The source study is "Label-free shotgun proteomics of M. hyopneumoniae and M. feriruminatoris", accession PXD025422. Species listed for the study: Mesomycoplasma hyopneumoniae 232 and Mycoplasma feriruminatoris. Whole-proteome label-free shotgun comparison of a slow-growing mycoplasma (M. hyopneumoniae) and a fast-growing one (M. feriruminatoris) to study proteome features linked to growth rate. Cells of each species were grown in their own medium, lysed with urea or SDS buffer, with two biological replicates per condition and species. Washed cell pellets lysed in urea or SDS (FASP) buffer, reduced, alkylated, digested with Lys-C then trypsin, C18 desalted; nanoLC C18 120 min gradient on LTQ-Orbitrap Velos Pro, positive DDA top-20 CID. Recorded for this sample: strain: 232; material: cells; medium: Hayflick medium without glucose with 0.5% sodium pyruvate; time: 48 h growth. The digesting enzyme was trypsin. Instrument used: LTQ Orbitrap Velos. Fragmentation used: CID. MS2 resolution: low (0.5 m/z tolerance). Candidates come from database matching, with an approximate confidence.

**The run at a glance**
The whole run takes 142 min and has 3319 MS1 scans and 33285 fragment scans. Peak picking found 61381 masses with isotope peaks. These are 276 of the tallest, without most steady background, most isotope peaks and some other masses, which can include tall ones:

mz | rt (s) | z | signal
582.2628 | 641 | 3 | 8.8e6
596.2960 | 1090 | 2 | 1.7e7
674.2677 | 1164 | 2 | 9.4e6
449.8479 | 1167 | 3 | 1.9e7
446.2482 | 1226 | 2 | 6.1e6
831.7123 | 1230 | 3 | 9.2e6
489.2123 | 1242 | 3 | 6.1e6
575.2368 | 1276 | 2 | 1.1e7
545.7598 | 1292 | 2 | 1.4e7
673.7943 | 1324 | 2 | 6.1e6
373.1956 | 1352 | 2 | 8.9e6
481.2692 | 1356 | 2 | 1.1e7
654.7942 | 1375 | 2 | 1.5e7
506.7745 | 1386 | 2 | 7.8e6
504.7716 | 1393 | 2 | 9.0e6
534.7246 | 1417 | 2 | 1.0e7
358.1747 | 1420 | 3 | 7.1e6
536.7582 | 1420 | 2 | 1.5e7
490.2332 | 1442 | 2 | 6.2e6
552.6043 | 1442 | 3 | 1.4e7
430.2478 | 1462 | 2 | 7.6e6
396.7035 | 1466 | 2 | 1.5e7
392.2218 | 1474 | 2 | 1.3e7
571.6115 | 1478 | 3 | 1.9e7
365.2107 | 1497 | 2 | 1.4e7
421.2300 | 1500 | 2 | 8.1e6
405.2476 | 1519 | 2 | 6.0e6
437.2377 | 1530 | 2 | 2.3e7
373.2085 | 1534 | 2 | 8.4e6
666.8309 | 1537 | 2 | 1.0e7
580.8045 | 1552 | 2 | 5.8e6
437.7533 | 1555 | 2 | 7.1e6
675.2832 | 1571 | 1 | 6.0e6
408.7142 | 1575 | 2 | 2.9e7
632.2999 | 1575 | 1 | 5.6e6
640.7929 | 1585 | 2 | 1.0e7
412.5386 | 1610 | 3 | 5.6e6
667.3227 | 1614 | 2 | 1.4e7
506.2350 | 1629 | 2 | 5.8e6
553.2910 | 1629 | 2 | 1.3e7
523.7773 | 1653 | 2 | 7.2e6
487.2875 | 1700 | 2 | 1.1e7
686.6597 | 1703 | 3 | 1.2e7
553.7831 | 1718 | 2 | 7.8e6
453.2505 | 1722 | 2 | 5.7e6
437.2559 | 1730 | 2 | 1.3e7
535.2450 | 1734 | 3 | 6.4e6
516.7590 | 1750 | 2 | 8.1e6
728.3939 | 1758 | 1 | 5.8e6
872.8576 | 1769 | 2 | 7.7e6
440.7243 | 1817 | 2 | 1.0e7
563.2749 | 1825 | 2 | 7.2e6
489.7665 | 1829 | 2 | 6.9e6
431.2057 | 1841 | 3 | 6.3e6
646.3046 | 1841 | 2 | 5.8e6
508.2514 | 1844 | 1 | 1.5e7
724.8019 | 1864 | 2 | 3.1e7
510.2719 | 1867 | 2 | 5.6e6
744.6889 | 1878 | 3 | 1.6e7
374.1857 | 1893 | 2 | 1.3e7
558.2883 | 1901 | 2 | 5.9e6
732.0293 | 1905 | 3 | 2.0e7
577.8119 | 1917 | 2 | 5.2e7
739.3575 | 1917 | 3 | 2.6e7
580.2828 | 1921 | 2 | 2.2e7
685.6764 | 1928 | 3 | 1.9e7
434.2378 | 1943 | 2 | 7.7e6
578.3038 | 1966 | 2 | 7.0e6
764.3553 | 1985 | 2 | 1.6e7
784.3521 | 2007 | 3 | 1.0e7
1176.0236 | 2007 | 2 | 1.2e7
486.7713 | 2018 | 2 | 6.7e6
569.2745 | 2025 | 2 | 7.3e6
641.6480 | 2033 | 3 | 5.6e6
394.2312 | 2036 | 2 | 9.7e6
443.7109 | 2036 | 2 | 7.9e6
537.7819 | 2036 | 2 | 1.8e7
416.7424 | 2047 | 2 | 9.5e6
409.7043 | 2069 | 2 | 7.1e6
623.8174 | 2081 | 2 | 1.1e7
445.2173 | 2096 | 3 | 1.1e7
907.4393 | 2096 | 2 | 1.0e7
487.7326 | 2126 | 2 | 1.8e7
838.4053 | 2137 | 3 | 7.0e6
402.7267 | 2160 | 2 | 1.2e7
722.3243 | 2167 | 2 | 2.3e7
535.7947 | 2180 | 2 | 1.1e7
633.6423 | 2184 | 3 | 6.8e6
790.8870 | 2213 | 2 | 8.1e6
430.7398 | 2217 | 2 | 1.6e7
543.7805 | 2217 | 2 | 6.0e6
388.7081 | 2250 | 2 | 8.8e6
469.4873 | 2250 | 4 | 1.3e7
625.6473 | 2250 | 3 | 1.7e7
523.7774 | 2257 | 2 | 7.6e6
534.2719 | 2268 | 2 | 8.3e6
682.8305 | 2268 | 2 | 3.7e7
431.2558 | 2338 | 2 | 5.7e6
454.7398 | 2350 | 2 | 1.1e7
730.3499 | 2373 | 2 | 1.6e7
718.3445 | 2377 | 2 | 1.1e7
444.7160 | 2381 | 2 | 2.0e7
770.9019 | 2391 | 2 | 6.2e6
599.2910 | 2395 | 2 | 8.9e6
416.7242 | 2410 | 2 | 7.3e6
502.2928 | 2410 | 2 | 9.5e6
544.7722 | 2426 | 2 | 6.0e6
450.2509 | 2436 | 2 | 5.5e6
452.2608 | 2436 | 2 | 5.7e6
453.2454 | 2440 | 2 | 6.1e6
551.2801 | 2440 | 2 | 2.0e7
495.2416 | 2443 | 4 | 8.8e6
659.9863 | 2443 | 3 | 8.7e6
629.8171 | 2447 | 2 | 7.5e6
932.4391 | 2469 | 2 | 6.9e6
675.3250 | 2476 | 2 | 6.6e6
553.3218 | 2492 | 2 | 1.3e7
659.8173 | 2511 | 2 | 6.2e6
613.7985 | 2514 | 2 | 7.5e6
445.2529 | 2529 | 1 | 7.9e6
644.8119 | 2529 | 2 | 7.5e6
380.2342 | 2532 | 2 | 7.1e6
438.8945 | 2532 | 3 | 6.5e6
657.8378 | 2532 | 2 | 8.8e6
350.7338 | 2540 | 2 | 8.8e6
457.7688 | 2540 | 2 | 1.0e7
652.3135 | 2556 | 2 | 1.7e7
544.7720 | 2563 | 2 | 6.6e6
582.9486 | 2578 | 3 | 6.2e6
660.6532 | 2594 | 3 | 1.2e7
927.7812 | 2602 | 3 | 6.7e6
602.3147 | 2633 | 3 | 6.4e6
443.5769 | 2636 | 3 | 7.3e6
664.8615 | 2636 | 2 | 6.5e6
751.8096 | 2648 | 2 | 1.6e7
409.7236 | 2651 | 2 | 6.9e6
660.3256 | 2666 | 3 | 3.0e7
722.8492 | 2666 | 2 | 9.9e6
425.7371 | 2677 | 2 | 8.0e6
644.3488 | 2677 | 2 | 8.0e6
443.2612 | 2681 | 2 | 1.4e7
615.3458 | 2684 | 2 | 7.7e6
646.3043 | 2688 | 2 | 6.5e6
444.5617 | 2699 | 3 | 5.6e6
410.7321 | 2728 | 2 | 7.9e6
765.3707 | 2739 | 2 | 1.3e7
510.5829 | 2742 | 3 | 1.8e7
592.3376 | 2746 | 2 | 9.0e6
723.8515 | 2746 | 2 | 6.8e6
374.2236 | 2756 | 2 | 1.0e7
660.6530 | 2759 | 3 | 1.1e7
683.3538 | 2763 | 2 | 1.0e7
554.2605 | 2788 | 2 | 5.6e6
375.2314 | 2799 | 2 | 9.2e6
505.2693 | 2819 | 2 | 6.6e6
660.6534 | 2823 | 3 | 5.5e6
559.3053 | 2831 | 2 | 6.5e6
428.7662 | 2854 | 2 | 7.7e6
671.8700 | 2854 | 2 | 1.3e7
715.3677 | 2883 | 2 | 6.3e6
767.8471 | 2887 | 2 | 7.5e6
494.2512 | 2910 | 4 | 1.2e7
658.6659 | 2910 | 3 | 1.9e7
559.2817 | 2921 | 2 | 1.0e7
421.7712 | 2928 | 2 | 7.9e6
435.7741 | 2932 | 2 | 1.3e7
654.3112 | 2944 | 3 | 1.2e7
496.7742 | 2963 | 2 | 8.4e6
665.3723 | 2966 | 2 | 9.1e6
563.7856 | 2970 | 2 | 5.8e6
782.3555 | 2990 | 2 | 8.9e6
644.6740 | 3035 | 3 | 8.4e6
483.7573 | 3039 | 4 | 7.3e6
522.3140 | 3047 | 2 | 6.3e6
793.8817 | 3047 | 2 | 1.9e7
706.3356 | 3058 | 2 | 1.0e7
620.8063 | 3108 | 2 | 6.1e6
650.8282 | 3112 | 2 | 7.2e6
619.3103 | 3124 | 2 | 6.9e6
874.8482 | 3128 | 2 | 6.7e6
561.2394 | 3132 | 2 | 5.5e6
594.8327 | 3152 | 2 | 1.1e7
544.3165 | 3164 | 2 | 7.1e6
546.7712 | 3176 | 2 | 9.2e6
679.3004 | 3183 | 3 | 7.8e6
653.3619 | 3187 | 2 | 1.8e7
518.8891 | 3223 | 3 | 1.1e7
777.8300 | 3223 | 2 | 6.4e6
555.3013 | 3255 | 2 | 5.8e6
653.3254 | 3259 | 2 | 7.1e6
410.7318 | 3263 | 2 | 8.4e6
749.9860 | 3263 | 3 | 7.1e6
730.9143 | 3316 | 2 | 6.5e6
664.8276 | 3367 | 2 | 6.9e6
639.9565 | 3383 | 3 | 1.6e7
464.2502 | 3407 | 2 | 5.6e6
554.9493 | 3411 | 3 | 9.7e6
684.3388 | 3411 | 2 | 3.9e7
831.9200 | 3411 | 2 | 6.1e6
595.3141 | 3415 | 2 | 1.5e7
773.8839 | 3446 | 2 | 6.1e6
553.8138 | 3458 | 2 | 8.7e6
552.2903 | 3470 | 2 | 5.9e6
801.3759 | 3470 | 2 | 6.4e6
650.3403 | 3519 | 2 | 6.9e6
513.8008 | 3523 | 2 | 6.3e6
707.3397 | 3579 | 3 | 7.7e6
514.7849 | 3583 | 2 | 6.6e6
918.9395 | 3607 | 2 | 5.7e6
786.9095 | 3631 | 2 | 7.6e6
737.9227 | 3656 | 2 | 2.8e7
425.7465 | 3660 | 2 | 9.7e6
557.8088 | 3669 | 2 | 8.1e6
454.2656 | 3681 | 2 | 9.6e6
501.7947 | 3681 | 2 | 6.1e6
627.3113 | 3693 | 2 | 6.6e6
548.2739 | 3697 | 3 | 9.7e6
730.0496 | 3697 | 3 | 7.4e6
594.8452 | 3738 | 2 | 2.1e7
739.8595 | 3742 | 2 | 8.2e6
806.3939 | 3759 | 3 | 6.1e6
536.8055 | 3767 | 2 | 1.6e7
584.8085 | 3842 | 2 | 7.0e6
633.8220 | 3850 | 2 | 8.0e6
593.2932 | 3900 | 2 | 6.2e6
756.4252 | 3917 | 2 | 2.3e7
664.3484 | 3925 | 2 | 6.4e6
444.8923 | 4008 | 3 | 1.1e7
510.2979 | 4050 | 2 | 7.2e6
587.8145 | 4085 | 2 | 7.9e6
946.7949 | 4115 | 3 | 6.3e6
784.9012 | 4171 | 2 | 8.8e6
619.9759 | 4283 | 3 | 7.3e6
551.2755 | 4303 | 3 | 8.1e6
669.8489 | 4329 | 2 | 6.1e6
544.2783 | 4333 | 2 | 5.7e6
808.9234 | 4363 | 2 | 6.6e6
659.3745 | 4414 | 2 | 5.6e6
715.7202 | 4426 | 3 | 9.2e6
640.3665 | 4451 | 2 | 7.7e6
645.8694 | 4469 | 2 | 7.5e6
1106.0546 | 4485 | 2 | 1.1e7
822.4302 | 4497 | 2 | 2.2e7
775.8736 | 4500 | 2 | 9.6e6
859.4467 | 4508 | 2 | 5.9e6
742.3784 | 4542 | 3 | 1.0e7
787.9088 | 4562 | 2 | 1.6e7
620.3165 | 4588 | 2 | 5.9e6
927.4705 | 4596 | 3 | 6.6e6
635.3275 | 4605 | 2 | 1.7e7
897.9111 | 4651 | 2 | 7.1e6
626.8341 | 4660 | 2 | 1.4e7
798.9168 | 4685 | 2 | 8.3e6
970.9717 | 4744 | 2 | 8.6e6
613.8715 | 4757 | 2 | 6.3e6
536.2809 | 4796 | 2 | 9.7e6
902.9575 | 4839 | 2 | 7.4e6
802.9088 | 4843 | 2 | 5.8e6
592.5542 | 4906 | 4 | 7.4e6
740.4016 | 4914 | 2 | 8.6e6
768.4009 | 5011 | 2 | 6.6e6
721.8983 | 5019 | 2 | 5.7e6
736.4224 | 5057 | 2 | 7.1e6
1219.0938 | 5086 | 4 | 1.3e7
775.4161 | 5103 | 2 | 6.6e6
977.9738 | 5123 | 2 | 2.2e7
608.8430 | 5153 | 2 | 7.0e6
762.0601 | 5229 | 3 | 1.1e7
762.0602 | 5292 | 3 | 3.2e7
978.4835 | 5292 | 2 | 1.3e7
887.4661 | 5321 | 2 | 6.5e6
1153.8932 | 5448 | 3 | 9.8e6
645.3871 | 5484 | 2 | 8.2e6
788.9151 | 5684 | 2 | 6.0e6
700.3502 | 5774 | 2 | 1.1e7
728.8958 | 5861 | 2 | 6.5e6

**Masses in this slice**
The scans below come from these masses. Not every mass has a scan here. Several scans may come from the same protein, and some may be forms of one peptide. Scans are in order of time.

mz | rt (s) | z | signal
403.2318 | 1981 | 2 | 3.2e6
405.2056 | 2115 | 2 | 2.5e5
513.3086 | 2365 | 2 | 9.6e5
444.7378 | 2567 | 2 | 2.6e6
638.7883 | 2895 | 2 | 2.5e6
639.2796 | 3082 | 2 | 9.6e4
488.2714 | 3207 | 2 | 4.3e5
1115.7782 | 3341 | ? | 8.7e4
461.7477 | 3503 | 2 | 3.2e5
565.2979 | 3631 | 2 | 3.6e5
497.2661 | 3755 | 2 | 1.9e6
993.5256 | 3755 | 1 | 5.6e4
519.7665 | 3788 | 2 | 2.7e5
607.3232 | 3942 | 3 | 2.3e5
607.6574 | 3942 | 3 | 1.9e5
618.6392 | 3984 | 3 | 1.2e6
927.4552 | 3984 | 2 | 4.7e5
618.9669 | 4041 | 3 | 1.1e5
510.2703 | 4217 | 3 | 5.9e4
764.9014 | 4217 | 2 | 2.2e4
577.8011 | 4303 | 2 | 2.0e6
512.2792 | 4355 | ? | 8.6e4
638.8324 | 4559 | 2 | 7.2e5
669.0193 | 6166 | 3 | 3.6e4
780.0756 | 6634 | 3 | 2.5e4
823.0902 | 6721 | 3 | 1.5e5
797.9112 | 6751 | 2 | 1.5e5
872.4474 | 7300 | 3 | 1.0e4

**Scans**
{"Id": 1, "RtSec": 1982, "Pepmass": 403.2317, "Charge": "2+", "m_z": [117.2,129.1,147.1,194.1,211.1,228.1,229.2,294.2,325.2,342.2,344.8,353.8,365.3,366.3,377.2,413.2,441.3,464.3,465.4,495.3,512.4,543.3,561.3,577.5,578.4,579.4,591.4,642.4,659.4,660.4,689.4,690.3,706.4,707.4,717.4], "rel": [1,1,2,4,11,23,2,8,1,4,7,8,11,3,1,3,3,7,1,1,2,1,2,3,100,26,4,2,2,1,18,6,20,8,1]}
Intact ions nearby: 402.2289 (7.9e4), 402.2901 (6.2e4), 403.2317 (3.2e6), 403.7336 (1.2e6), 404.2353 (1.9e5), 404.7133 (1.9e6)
Assigned peaks: y1 +K = 147.1 | y2 +F = 294.2 | y3 +A = 365.3 | y4 +V = 464.3 | y5 +N = 578.4 | y6 +Q = 706.4 | y6++ = 353.8 | b2 +VQ = 228.1 | b3 +N = 342.2 | b4 +V = 441.3 | b5 +A = 512.4 | b6 +F = 659.4 | y6-NH3 = 689.4 | b2-NH3 = 211.1 | a4 = 413.2 | y3 13C = 366.3 | y4 13C = 465.4 | y5 13C = 579.4 | y6-NH3 13C = 690.3 | y6 13C = 707.4
Proposed peptides:
- VQNVAFK [very strong]

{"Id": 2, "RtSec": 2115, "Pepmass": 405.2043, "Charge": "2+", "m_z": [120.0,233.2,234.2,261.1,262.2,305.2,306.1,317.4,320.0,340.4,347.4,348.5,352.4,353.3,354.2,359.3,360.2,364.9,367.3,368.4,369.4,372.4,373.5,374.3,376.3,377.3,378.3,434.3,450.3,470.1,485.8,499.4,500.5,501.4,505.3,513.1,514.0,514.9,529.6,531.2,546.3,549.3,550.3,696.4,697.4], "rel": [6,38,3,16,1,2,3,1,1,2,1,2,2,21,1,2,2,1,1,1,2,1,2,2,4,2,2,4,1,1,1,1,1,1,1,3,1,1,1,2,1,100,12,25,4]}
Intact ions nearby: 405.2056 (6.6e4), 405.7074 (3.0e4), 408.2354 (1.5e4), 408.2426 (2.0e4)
Assigned peaks: y3 +TGK = 305.2 | y4 +E = 434.3 | y5 +D = 549.3 | y6 +F = 696.4 | b2 +LF = 261.1 | b3 +D = 376.3 | y5-H2O = 531.2 | a2 = 233.2 | Imm-F = 120.0 | y5 13C = 550.3 | y6 13C = 697.4
Proposed peptides:
- LFDETGK [strong]

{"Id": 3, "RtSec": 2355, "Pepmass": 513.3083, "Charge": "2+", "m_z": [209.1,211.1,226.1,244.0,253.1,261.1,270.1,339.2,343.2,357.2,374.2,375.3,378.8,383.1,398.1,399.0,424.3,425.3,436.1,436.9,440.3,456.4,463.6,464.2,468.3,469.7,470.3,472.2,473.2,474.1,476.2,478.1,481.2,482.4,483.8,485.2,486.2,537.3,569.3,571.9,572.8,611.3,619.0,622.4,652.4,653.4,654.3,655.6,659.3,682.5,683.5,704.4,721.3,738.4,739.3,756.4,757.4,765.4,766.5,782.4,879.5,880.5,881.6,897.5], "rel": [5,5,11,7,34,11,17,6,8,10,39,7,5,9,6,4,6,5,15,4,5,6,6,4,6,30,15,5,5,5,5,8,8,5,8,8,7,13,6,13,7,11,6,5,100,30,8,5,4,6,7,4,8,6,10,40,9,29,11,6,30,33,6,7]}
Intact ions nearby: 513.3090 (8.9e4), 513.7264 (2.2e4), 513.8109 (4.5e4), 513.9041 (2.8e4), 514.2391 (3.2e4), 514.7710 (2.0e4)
Assigned peaks: y2 +NK = 261.1 | y3 +L = 374.2 | y6 +GID = 659.3 | y7 +P = 756.4 | b2 +LR = 270.1 | b4 +PG = 424.3 | b5 +I = 537.3 | b6 +D = 652.4 | b7 +L = 765.4 | b8 +N = 879.5 | y2-NH3 = 244.0 | y3-NH3 = 357.2 | y4-NH3 = 472.2 | y7-H2O = 738.4 | y7-NH3 = 739.3 | b2-NH3 = 253.1 | a3 = 339.2 | y3 13C = 375.3 | b6 13C = 653.4 | y7 13C = 757.4 | b7 13C = 766.5
Proposed peptides:
- LRPGIDLNK [very strong]

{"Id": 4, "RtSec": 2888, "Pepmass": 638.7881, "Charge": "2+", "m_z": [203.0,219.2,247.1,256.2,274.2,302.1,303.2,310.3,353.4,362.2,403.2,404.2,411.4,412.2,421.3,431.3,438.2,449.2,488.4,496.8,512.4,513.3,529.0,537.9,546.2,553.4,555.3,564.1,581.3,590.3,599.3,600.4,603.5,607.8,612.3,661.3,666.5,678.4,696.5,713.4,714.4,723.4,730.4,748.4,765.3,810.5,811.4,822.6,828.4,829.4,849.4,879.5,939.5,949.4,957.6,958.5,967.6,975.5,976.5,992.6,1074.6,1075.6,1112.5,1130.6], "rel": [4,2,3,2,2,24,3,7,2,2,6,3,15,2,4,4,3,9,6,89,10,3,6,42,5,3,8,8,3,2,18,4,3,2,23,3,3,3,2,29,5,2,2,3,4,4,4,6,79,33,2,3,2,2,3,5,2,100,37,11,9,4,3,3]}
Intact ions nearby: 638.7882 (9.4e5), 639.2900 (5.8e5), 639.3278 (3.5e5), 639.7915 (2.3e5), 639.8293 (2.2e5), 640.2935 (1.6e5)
Assigned peaks: y2 +YK = 310.3 | y3 +T = 411.4 | y4 +T = 512.4 | y5 +S = 599.3 | y6 +N = 713.4 | y7 +D = 828.4 | y8 +F = 975.5 | y8++ = 488.4 | y9 +V = 1074.6 | y9++ = 537.9 | b3 +SDV = 302.1 | b4 +F = 449.2 | b6 +DN = 678.4 | b7 +S = 765.3 | b9 +TT = 967.6 | b10 +Y = 1130.6 | y5-H2O = 581.3 | y6-NH3 = 696.5 | y7-H2O = 810.5 | y8-NH3 = 958.5 | b4-H2O = 431.3 | b5-H2O = 546.2 | b6-NH3 = 661.3 | b7-NH3 = 748.4 | b8-NH3 = 849.4 | b9-H2O = 949.4 | b10-H2O = 1112.5 | a3 = 274.2 | a4 = 421.3 | y4 13C = 513.3 | y5 13C = 600.4 | y6 13C = 714.4 | y7 13C = 829.4 | y8 13C = 976.5 | y9 13C = 1075.6
Proposed peptides:
- SDVFDNSTTYK [very strong]

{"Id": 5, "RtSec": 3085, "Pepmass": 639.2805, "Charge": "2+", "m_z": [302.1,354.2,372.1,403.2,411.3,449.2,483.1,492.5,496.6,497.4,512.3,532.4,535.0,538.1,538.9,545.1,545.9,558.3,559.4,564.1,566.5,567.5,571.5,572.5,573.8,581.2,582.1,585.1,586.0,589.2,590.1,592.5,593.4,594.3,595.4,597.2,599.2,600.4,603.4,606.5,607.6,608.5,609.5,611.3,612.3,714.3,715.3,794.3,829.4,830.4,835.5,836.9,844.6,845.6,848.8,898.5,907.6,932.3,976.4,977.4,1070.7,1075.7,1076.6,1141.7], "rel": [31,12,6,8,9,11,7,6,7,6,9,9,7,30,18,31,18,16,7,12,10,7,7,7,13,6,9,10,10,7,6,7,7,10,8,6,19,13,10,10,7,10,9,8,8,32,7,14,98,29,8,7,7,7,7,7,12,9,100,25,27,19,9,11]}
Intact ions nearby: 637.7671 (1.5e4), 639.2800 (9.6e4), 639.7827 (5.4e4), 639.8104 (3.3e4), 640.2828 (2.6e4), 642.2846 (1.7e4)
Compared with scan 4, this peptide measures about 0.98 Da heavier. Shared peaks include scan 4's b3, b4, y3, y4 and y5.
Assigned peaks: y3 +TYK = 411.3 | y4 +T = 512.3 | y5 +S = 599.2 | y6 +N[+0.9840] = 714.3 | y7 +D = 829.4 | y8 +F = 976.4 | b3 +SDV = 302.1 | b4 +F = 449.2 | b5 +D = 564.1 | y5-H2O = 581.2 | y6 13C = 715.3 | y7 13C = 830.4 | y8 13C = 977.4
Proposed peptides:
- SDVFDN[+0.9840]STTYK [very strong]

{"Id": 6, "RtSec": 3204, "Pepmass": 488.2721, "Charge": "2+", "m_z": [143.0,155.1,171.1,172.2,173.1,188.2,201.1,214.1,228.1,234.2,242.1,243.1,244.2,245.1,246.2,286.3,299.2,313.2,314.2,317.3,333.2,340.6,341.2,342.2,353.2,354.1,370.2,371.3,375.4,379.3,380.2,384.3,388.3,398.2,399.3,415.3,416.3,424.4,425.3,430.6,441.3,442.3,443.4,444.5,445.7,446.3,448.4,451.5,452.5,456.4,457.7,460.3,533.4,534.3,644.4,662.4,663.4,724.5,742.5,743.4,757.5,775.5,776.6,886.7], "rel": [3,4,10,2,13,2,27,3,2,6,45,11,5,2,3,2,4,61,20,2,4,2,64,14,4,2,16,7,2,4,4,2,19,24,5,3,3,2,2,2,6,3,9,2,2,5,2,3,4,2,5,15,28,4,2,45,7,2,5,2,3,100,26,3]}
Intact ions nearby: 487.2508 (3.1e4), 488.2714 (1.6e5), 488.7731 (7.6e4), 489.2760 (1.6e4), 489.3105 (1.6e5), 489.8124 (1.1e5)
Assigned peaks: y2 +SK = 234.2 | y3 +V = 333.2 | y4 +L = 446.3 | y5 +S = 533.4 | y6 +E = 662.4 | y7 +L = 775.5 | y7++ = 388.3 | b2 +AE = 201.1 | b3 +L = 314.2 | b4 +E = 443.4 | b7 +SLV = 742.5 | y6-H2O = 644.4 | y7-H2O = 757.5 | a2 = 173.1 | a4 = 415.3 | b4 13C = 444.5 | y5 13C = 534.3 | y6 13C = 663.4 | b7 13C = 743.4 | y7 13C = 776.6
Proposed peptides:
- AELESLVSK [very strong]

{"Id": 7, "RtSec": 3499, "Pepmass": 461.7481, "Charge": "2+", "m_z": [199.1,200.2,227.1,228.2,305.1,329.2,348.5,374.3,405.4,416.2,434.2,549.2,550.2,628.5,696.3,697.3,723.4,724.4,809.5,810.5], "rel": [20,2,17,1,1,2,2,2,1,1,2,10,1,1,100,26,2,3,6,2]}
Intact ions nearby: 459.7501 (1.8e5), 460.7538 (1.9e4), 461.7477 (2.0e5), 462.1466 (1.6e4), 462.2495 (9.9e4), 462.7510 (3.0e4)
Relative to scan 2, the neutral mass is about 113.09 Da heavier. Shared peaks include that scan's y4, y5 and y6. Moved by the same mass: scan 2's b2 to 374.3 (b3 here).
Assigned peaks: y4 = 434.2 | y5 +D = 549.2 | y6 +F = 696.3 | y6++ = 348.5 | y7 +L = 809.5 | b2 +LL = 227.1 | b3 +F = 374.3 | y4-H2O = 416.2 | a2 = 199.1 | y5 13C = 550.2 | y6 13C = 697.3 | y7 13C = 810.5
Proposed peptides:
- LLFDETGK [very strong]

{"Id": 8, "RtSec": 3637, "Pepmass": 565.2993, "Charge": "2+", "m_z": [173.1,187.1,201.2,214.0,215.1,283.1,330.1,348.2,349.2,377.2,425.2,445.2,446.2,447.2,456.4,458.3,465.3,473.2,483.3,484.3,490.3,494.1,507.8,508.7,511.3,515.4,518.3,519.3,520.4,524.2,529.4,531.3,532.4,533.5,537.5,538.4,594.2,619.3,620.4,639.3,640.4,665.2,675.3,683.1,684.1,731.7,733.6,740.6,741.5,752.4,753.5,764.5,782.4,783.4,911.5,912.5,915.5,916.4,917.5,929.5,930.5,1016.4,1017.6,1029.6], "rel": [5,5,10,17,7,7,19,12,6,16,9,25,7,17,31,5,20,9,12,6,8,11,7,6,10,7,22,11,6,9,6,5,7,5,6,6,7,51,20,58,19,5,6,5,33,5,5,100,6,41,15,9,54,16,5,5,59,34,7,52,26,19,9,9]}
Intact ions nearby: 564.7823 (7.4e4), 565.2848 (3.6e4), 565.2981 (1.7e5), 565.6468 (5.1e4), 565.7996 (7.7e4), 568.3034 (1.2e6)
Assigned peaks: y4 = 447.2 | y5 +A = 518.3 | y6 +T = 619.3 | y7 +Y = 782.4 | y8 +F = 929.5 | y8++ = 465.3 | y9 +S = 1016.4 | b2 +IS = 201.2 | b4 +FY = 511.3 | y8-H2O = 911.5 | y8-NH3 = 912.5 | y8-H2O++ = 456.4 | b5-H2O = 594.2 | a2 = 173.1 | a4 = 483.3 | b3-H2O or y3-H2O = 330.1 | y3 or b3 = 348.2 | y6 13C = 620.4 | y7 13C = 783.4 | y8 13C = 930.5 | y9 13C = 1017.6
Proposed peptides:
- ISFYTAVNSK [very strong]

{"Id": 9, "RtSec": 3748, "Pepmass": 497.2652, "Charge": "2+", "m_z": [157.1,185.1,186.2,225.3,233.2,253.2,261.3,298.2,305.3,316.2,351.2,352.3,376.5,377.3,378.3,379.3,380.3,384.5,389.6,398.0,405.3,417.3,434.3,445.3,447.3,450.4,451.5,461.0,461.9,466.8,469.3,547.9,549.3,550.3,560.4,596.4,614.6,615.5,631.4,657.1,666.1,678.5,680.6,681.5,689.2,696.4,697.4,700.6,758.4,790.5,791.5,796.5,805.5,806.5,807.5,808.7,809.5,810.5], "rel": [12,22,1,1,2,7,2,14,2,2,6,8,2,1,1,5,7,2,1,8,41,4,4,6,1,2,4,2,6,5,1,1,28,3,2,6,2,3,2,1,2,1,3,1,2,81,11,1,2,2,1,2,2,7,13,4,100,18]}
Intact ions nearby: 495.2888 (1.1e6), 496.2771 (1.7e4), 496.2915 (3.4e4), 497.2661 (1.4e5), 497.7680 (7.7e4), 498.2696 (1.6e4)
Against scan 7, the neutral mass is about 71.03 Da heavier. Recurring here: scan 7's y4, y5, y6 and y7. Shifted by that mass: scan 7's b2 to 298.2 (b3 here), b3 to 445.3 (b4 here).
Assigned peaks: y4 = 434.3 | y5 +D = 549.3 | y6 +F = 696.4 | y7 +L = 809.5 | y7++ = 405.3 | y8++ +L = 461.9 | b2 +AL = 185.1 | b3 +L = 298.2 | b4 +F = 445.3 | a2 = 157.1 | y5 13C = 550.3 | y6 13C = 697.4 | y7 13C = 810.5
Proposed peptides:
- ALLFDETGK [very strong]

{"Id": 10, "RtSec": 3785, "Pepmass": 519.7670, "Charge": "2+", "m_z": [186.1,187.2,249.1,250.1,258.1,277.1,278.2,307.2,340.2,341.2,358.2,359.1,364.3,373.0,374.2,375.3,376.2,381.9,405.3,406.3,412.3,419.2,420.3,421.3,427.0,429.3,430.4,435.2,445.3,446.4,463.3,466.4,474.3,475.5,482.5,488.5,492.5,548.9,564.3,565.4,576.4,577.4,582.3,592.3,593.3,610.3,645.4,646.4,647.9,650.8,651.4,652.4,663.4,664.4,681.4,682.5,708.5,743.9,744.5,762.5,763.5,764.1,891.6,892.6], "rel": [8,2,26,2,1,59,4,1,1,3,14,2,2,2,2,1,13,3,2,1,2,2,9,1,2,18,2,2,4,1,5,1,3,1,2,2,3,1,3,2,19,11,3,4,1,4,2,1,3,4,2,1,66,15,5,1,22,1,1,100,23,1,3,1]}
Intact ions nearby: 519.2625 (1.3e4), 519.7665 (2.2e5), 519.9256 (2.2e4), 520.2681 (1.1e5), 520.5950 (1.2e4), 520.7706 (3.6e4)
Assigned peaks: y4 = 429.3 | y5 +F = 576.4 | y6 +S = 663.4 | y7 +V = 762.5 | y7++ = 381.9 | y8 +E = 891.6 | b2 +FE = 277.1 | b3 +V = 376.2 | b4 +S = 463.3 | b5 +F = 610.3 | b6 +A = 681.4 | y3-NH3 = 341.2 | b4-H2O = 445.3 | b5-H2O = 592.3 | a2 = 249.1 | a4 = 435.2 | a5 = 582.3 | b3-H2O or y3 = 358.2 | y4 13C = 430.4 | b4-H2O 13C = 446.4 | b5-H2O 13C = 593.3 | y6 13C = 664.4 | b6 13C = 682.5 | y7 13C = 763.5
Proposed peptides:
- FEVSFAPNK [very strong]

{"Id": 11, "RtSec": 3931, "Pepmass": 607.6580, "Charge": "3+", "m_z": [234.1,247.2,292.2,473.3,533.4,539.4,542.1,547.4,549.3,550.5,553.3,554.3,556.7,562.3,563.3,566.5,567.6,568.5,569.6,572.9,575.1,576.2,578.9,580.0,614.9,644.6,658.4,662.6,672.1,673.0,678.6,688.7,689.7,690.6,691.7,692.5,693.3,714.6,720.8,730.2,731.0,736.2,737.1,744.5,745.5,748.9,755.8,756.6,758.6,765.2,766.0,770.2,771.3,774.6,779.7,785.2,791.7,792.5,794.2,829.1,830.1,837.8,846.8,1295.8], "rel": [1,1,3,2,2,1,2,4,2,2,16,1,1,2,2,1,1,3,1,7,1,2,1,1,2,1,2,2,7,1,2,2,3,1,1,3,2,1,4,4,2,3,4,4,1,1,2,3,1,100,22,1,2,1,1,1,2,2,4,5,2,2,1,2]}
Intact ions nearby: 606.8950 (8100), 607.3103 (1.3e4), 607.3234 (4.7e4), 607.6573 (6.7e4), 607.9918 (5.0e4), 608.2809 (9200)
Assigned peaks: y5 = 533.4 | y12++ = 672.1 | y14++ +GE = 765.2 | y15+++ +K = 553.3 | b2 +YK = 292.2 | b13++ = 744.5 | b14++ +V = 794.2
Proposed peptides:
- YKGENPRAELESLVSK with an M+1 precursor [very strong]

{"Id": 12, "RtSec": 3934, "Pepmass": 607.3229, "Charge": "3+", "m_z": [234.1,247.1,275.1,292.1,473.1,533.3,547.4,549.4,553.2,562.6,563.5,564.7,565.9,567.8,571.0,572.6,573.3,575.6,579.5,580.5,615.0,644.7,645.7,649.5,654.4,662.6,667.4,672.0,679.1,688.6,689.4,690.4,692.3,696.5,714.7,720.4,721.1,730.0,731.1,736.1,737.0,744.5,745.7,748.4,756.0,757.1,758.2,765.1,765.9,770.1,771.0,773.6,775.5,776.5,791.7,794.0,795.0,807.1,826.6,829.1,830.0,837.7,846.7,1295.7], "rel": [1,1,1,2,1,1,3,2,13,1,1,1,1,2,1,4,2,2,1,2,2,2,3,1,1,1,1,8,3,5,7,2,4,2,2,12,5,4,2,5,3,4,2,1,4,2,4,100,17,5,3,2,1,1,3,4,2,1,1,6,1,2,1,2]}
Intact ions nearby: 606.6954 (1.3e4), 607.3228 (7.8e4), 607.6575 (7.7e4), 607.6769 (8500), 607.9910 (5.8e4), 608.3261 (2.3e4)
Assigned peaks: y12++ = 672.0 | y14++ +GE = 765.1 | y15+++ +K = 553.2 | b2 +YK = 292.1 | b6 = 689.4 | b13++ = 744.5 | b14++ +V = 794.0 | y14-H2O++ = 756.0 | b12-H2O++ = 679.1 | b6 13C = 690.4
Proposed peptides:
- YKGENPRAELESLVSK [very strong]

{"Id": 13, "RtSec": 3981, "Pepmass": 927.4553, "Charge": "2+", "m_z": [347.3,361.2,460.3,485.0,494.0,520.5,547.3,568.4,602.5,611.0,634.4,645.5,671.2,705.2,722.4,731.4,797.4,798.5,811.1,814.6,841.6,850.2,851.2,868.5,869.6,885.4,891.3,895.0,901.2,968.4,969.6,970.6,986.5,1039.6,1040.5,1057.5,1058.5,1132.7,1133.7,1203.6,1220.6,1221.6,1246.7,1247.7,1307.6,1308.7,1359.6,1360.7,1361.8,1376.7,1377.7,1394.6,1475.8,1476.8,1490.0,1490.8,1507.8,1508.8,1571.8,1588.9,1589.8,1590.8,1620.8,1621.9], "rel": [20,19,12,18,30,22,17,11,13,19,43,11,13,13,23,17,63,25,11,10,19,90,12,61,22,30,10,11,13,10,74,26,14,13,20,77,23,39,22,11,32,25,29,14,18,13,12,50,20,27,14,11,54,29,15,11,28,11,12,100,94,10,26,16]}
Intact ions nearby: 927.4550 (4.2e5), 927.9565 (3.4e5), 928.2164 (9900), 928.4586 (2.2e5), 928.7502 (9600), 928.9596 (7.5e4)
Assigned peaks: y3 +LSK = 347.3 | y4 +I = 460.3 | y5 +S = 547.3 | y6 +S = 634.4 | y7 +Y = 797.4 | y8 +A = 868.5 | y9 +T = 969.6 | y10 +Y = 1132.7 | y11 +N = 1246.7 | y12 +N = 1360.7 | y13 +D = 1475.8 | y14 +L = 1588.9 | b6 = 722.4 | b7 +Y = 885.4 | b8 +T = 986.5 | b8++ = 494.0 | b9 +A = 1057.5 | b10 +Y = 1220.6 | b10++ = 611.0 | b11 +S = 1307.6 | b12 +S = 1394.6 | b13 +I = 1507.8 | b14 +L = 1620.8 | b14++ = 811.1 | y14-NH3 = 1571.8 | b3-H2O = 361.2 | b8-H2O = 968.4 | b9-H2O = 1039.6 | b9-NH3 = 1040.5 | b10-NH3 = 1203.6 | b12-H2O = 1376.7 | y7 13C = 798.5 | y8 13C = 869.6 | y9 13C = 970.6 | b9 13C = 1058.5 | y10 13C = 1133.7 | b10 13C = 1221.6 | y11 13C = 1247.7 | b11 13C = 1308.7 | y12 13C = 1361.8 | b12-H2O 13C = 1377.7 | y13 13C = 1476.8 | b13 13C = 1508.8 | y14 13C = 1589.8 | b14 13C = 1621.9
Proposed peptides:
- HQLDNNYTAYSSILSK [very strong]

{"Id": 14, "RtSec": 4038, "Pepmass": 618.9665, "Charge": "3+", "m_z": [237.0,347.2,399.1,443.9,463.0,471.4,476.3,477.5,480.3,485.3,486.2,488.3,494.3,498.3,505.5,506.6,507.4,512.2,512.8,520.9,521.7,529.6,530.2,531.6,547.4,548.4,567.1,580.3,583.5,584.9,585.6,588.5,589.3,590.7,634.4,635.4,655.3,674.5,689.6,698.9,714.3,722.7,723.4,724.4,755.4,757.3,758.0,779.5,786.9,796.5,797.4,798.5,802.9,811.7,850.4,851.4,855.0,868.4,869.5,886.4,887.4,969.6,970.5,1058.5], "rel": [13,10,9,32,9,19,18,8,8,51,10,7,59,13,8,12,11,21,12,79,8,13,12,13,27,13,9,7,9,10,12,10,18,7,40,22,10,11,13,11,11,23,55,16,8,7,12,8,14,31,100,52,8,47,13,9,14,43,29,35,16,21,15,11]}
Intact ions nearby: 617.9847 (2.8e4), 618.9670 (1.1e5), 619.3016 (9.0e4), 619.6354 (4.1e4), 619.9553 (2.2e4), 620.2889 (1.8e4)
Assigned peaks: y3 +LSK = 347.2 | y5 +SI = 547.4 | y6 +S = 634.4 | y7 +Y = 797.4 | y8 +A = 868.4 | y9 +T = 969.6 | y9++ = 485.3 | y10++ +Y = 567.1 | b6 = 723.4 | b7 +Y = 886.4 | b7++ = 443.9 | b9 +TA = 1058.5 | b14++ = 811.7 | b15++ +S = 855.0 | y7-H2O = 779.5 | b9-H2O++ = 520.9 | a5 = 580.3 | b4-H2O or y9-H2O++ = 476.3 | b8++ or b4 = 494.3 | b6 13C = 724.4 | y7 13C = 798.5 | y8 13C = 869.5 | b7 13C = 887.4 | y9 13C = 970.5
Proposed peptides:
- HQLDNN[+0.9840]YTAYSSILSK [very weak]
- HQLDN[+0.9840]NYTAYSSILSK [very weak]
- HQ[+0.9840]LDNNYTAYSSILSK [very weak]
Localization is not certain.

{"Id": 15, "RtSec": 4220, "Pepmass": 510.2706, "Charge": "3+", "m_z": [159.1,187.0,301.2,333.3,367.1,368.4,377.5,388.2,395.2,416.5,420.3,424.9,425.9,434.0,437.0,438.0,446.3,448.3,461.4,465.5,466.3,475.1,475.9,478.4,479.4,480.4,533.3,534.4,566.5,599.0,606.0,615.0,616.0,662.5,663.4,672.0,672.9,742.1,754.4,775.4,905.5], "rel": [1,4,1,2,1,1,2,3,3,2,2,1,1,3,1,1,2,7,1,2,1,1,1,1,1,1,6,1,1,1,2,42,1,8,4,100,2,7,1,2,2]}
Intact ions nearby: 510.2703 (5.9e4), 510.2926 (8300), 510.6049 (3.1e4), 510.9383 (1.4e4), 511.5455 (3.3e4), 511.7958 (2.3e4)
Compared with scan 6, this peptide measures about 553.26 Da heavier. Shared peaks include that scan's y5, y6, y7 and y7++. Moved by the same mass: that scan's b2 to 754.4 (b7 here).
Assigned peaks: y5 = 533.3 | y6 +E = 662.5 | y7 +L = 775.4 | y7++ = 388.2 | y11++ = 615.0 | y12++ +N = 672.0 | y12+++ = 448.3 | b2 +GE = 187.0 | b7 = 754.4 | y11-H2O++ = 606.0 | y5 13C = 534.4 | y6 13C = 663.4
Proposed peptides:
- GENPRAELESLVSK [very strong]

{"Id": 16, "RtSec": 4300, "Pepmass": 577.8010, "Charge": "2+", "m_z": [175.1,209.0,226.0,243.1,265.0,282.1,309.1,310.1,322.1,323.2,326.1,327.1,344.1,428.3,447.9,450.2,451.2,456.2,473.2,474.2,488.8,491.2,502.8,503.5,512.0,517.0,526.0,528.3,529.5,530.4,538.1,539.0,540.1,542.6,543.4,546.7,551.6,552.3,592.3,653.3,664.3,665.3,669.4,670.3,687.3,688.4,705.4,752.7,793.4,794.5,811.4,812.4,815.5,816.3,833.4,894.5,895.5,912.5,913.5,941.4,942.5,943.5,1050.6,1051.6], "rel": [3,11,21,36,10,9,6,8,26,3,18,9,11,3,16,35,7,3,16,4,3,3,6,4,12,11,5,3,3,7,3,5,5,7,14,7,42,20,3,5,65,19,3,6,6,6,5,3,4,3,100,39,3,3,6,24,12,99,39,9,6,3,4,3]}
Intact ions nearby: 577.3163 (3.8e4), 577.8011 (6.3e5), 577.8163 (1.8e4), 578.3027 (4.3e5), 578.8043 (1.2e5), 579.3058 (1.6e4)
Assigned peaks: y1 +R = 175.1 | y2 +F = 322.1 | y3 +Q = 450.2 | y4++ +L = 282.1 | y5 +T = 664.3 | y6 +F = 811.4 | y7 +T = 912.5 | b2 +NQ = 243.1 | b3 +T = 344.1 | b4 +F = 491.2 | b5 +T = 592.3 | b6 +L = 705.4 | b7 +Q = 833.4 | y6-H2O = 793.4 | y7-H2O = 894.5 | y7-H2O++ = 447.9 | y8-H2O++ = 512.0 | b2-NH3 = 226.0 | b3-H2O = 326.1 | b4-H2O = 473.2 | b6-H2O = 687.3 | b7-H2O = 815.5 | b7-NH3 = 816.3 | y3 13C = 451.2 | y5 13C = 665.3 | y6 13C = 812.4 | y7-H2O 13C = 895.5 | y7 13C = 913.5
Proposed peptides:
- NQTFTLQFR [very strong]

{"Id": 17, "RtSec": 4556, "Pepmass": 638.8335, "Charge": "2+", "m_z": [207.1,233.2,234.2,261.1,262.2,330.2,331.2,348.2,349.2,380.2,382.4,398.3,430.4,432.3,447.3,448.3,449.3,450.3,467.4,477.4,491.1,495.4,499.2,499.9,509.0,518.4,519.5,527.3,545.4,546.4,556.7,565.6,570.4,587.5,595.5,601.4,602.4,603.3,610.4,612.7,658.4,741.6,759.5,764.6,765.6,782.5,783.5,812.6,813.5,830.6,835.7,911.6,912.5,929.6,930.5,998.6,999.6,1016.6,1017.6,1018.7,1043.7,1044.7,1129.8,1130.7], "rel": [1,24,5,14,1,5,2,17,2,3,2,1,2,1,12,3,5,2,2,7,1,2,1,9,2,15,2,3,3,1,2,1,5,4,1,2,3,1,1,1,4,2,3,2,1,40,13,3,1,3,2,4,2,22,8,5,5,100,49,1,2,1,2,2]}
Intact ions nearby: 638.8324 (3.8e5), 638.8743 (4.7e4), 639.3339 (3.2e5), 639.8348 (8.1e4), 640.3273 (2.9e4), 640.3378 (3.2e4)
Relative to scan 8, the neutral mass is about 147.07 Da heavier. Recurring here: that scan's y4, y5, y7 and y9. Shifted by that mass: that scan's b4 to 658.4 (b5 here).
Assigned peaks: y2 +SK = 234.2 | y4 +VN = 447.3 | y5 +A = 518.4 | y7 +YT = 782.5 | y9 +SF = 1016.6 | b2 +FI = 261.1 | b4 +SF = 495.4 | b5 +Y = 658.4 | b6 +T = 759.5 | b7 +A = 830.6 | b9 +VN = 1043.7 | y6-NH3 = 602.4 | y9-H2O = 998.6 | y9-NH3 = 999.6 | y9-H2O++ = 499.9 | b4-H2O = 477.4 | b6-H2O = 741.6 | b7-H2O = 812.6 | a2 = 233.2 | a4 = 467.4 | y3 or b3 = 348.2 | y8 or b8 = 929.6 | y4 13C = 448.3 | y5 13C = 519.5 | y6-NH3 13C = 603.3 | y7 13C = 783.5 | b7-H2O 13C = 813.5 | y9 13C = 1017.6 | b9 13C = 1044.7
Proposed peptides:
- FISFYTAVNSK [very strong]

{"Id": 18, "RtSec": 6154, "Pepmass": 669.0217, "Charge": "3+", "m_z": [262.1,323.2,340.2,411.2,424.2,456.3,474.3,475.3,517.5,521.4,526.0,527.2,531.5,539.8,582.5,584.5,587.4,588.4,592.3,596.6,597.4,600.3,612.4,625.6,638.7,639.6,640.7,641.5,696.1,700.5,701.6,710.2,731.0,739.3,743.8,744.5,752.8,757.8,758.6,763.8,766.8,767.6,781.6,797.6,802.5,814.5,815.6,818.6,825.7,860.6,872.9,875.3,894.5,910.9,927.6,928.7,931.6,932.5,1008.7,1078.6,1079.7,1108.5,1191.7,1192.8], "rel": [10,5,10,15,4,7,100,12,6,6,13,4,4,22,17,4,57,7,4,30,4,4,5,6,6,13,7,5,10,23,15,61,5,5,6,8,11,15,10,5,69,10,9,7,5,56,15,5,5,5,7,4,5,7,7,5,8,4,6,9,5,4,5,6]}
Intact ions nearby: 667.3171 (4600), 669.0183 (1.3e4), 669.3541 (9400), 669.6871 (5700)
Assigned peaks: y2 +DK = 262.1 | y4 +PD = 474.3 | y5 +I = 587.4 | y6 +L = 700.5 | y7 +N = 814.5 | y8 +I = 927.6 | b4 = 411.2 | b7 +PFF = 802.5 | b8 +E = 931.6 | b9 +F = 1078.6 | b9++ = 539.8 | b10 +I = 1191.7 | b10++ = 596.6 | b12++ +NL = 710.2 | b13++ +I = 766.8 | y4-H2O = 456.3 | y4 13C = 475.3 | y5 13C = 588.4 | y7 13C = 815.6 | y8 13C = 928.7 | b8 13C = 932.5 | b9 13C = 1079.7
Proposed peptides:
- APNKPFFEFINLIPDDK [very strong]

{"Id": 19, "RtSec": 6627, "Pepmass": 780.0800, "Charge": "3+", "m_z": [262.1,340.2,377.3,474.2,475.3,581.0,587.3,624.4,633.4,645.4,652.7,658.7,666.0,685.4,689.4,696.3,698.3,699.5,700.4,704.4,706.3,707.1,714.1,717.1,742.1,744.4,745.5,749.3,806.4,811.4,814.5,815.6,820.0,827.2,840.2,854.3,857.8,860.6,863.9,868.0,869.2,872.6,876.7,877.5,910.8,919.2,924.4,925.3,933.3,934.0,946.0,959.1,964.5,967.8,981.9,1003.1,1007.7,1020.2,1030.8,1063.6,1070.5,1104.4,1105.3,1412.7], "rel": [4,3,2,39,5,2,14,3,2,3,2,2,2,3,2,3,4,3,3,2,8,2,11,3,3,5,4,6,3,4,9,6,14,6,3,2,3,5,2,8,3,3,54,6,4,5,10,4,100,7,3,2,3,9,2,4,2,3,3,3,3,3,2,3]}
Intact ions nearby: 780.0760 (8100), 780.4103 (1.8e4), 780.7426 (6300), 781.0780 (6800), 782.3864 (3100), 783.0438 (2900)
Relative to scan 18, this peptide measures about 333.17 Da heavier. Recurring here: that scan's y2, y4, y5, y6 and y7. Moved by the same mass, divided by the ion's charge: that scan's b4 to 744.4 (b7 here), b9++ to 706.3 (b12++ here), b12++ to 876.7 (b15++ here), b13++ to 933.3 (b16++ here).
Assigned peaks: y2 +DK = 262.1 | y4 +PD = 474.2 | y5 +I = 587.3 | y6 +L = 700.4 | y7 +N = 814.5 | y15++ = 919.2 | y16++ +P = 967.8 | y17++ +A = 1003.1 | b7 = 744.4 | b12++ = 706.3 | b14++ +IN = 820.0 | b15++ +L = 876.7 | b16++ +I = 933.3 | b16-H2O++ or b16-NH3++ = 924.4 | y4 13C = 475.3 | y7 13C = 815.6
Proposed peptides:
- VSFAPNKPFFEFINLIPDDK [very strong]

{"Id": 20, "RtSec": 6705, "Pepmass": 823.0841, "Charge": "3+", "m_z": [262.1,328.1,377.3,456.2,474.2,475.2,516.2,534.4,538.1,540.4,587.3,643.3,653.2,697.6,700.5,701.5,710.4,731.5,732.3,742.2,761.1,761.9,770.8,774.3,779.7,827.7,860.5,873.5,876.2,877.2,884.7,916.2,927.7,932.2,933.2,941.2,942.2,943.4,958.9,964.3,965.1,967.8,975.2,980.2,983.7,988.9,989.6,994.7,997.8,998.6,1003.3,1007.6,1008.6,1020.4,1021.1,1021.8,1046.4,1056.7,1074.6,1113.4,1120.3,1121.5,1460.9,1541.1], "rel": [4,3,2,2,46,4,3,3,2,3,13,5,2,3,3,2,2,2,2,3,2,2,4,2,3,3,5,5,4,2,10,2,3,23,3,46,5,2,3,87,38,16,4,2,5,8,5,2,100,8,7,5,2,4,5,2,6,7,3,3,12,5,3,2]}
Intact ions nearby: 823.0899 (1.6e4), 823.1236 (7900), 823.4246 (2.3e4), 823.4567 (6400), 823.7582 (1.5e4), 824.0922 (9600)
Relative to scan 19, the neutral mass is about 129.01 Da heavier. Shared peaks include that scan's y2, y4, y5, y6, y16++ and y17++. Moved by the same mass, divided by the ion's charge: that scan's b7 to 873.5 (b8 here), b12++ to 770.8 (b13++ here), b14++ to 884.7 (b15++ here), b15++ to 941.2 (b16++ here), b16++ to 997.8 (b17++ here).
Assigned peaks: y2 +DK = 262.1 | y3 +D = 377.3 | y4 +P = 474.2 | y5 +I = 587.3 | y6 +L = 700.5 | y8 +IN = 927.7 | y9 +F = 1074.6 | y16++ = 967.8 | y17++ +A = 1003.3 | y19++ +SF = 1120.3 | b5 = 534.4 | b8 +PNK = 873.5 | b12++ = 697.6 | b13++ +F = 770.8 | b14++ +I = 827.7 | b15++ +N = 884.7 | b16++ +L = 941.2 | b17++ +I = 997.8 | y4-H2O = 456.2 | y9-H2O = 1056.7 | b5-H2O = 516.2 | b16-H2O++ = 932.2 | y4 13C = 475.2
Proposed peptides:
- EVSFAPNKPFFEFINLIPDDK [strong]

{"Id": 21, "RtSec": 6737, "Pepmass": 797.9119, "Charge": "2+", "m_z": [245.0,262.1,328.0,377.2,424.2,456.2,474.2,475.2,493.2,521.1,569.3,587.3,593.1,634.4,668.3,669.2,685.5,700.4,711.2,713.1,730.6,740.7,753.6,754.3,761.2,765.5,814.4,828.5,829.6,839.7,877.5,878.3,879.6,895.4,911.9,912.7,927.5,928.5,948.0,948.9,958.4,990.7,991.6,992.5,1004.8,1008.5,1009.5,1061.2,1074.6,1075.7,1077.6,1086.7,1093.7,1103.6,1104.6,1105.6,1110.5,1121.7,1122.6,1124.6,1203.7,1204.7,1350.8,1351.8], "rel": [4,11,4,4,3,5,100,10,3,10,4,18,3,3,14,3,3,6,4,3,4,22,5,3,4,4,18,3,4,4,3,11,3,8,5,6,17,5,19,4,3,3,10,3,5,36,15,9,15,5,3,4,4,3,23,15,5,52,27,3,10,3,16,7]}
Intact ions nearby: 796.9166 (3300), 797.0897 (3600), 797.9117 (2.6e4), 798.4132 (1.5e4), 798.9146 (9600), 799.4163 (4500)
Relative to scan 18, this peptide measures about 410.23 Da lighter. The peaks in common include that scan's y2, y4, y5, y6, y7 and y8. Shifted by that mass: scan 18's b8 to 521.1 (b4 here), b9 to 668.3 (b5 here).
Assigned peaks: y2 +DK = 262.1 | y3 +D = 377.2 | y4 +P = 474.2 | y5 +I = 587.3 | y6 +L = 700.4 | y7 +N = 814.4 | y8 +I = 927.5 | y9 +F = 1074.6 | y10 +E = 1203.7 | y11 +F = 1350.8 | b4 = 521.1 | b5 +F = 668.3 | b7 +IN = 895.4 | b8 +L = 1008.5 | b9 +I = 1121.7 | y4-H2O = 456.2 | y5-H2O = 569.3 | b7-H2O = 877.5 | b7-NH3 = 878.3 | b8-NH3 = 991.6 | b9-H2O = 1103.6 | b9-NH3 = 1104.6 | a4 = 493.2 | a9 = 1093.7 | y4 13C = 475.2 | b5 13C = 669.2 | y8 13C = 928.5 | b8-NH3 13C = 992.5 | b8 13C = 1009.5 | y9 13C = 1075.7 | b9-NH3 13C = 1105.6 | b9 13C = 1122.6 | y10 13C = 1204.7 | y11 13C = 1351.8
Proposed peptides:
- PFFEFINLIPDDK [very strong]

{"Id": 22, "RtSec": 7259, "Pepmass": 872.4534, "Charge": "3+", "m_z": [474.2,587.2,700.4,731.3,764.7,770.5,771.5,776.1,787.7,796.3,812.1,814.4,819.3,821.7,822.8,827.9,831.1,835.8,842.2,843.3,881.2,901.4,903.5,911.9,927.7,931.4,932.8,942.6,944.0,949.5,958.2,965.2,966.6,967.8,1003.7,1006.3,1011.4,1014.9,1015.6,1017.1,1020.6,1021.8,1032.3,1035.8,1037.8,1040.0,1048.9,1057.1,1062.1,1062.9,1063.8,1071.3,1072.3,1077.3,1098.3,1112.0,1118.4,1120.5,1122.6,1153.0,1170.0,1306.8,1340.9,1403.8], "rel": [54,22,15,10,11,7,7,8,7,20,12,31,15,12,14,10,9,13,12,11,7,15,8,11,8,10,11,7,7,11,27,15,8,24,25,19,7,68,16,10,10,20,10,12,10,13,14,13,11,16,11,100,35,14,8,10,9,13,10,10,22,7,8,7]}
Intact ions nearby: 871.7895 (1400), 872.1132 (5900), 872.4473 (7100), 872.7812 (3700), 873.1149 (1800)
Compared with scan 20, the neutral mass is about 148.11 Da heavier. The peaks in common include scan 20's y4, y5, y6 and y17++. Moved by the same mass, divided by the ion's charge: scan 20's b14++ to 901.4 (b15++ here), b16++ to 1014.9 (b17++ here).
Assigned peaks: y4 = 474.2 | y5 +I = 587.2 | y6 +L = 700.4 | y7 +N = 814.4 | y17++ = 1003.7 | y18++ +F = 1077.3 | y20++ +VS = 1170.0 | b10 = 1118.4 | b15++ = 901.4 | b17++ +NL = 1014.9 | b18++ +I = 1071.3 | y7-H2O = 796.3 | b16-H2O++ = 949.5 | y19++ or b19++ = 1120.5
Proposed peptides:
- FEVSFAPN[+0.9840]KPFFEFINLIPDDK [strong]

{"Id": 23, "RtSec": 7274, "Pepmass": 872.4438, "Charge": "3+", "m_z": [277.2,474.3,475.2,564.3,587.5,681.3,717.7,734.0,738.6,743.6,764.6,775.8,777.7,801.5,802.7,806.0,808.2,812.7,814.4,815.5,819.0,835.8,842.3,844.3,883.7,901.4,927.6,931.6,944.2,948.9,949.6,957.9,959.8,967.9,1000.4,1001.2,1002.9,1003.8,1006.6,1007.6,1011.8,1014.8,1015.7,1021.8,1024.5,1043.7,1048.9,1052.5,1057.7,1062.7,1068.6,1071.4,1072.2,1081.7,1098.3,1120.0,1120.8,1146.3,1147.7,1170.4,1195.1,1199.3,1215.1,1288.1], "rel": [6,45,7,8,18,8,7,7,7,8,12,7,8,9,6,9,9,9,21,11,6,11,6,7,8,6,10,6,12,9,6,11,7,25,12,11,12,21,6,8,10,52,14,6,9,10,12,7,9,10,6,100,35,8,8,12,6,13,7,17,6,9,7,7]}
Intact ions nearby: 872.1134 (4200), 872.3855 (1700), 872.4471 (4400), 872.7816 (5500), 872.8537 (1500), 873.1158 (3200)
Assigned peaks: y4 = 474.3 | y5 +I = 587.5 | y7 +NL = 814.4 | y8 +I = 927.6 | y16++ = 967.9 | y17++ +A = 1003.8 | y20++ +VSF = 1170.4 | b2 +FE = 277.2 | b6 = 681.3 | b15++ = 901.4 | b17++ +NL = 1014.8 | b18++ +I = 1071.4 | b19++ +P = 1120.0 | b16-H2O++ = 949.6 | b18-H2O++ = 1062.7 | y4 13C = 475.2 | y7 13C = 815.5
Proposed peptides:
- FEVSFAPN[+0.9840]KPFFEFINLIPDDK [weak]
- FEVSFAPNKPFFEFINLIPDDK with an M+1 precursor [weak]
A deamidated peptide is hard to tell from a heavier isotope of the unmodified one.

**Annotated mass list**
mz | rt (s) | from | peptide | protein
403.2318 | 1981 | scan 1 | VQNVAFK | p146
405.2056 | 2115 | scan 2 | LFDETGK | p146
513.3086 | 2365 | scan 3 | LRPGIDLNK | p146
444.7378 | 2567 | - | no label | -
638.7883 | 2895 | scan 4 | SDVFDNSTTYK | p146
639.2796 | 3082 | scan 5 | SDVFDN[+0.9840]STTYK | p146
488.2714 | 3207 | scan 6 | AELESLVSK | p146
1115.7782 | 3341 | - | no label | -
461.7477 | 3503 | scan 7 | LLFDETGK | p146
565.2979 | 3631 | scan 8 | ISFYTAVNSK | p146
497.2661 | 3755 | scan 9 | ALLFDETGK | p146
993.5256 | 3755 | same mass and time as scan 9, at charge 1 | ALLFDETGK | p146
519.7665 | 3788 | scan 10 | FEVSFAPNK | p146
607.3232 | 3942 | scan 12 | YKGENPRAELESLVSK | p146
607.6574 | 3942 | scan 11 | YKGENPRAELESLVSK with an M+1 precursor | p146
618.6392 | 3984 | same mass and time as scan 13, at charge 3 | HQLDNNYTAYSSILSK | p146
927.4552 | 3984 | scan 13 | HQLDNNYTAYSSILSK | p146
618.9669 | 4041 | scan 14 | HQLDNN[+0.9840]YTAYSSILSK (site uncertain) | p146
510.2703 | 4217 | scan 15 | GENPRAELESLVSK | p146
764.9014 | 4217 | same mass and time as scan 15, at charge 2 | GENPRAELESLVSK | p146
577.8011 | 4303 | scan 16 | NQTFTLQFR | p146
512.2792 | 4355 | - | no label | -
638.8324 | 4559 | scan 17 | FISFYTAVNSK | p146
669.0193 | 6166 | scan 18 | APNKPFFEFINLIPDDK | p146
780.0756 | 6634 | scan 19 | VSFAPNKPFFEFINLIPDDK | p146
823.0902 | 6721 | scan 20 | EVSFAPNKPFFEFINLIPDDK | p146
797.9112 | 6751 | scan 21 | PFFEFINLIPDDK | p146
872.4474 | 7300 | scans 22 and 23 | FEVSFAPN[+0.9840]KPFFEFINLIPDDK | p146

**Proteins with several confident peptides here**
- Scans 1, 2, 3, 4, 5, 6, 7, 8, 9, 10, 11, 12, 13, 14, 15, 16, 17, 18, 19, 20, 21, 22 and 23: 19 peptides of P146 adhesin like-protein, p97 paralog (p146, Q5ZZM3, Mesomycoplasma hyopneumoniae). These scans cover residues 34-67, 71-99, 103-133 and 136-151 of its 1317 residues.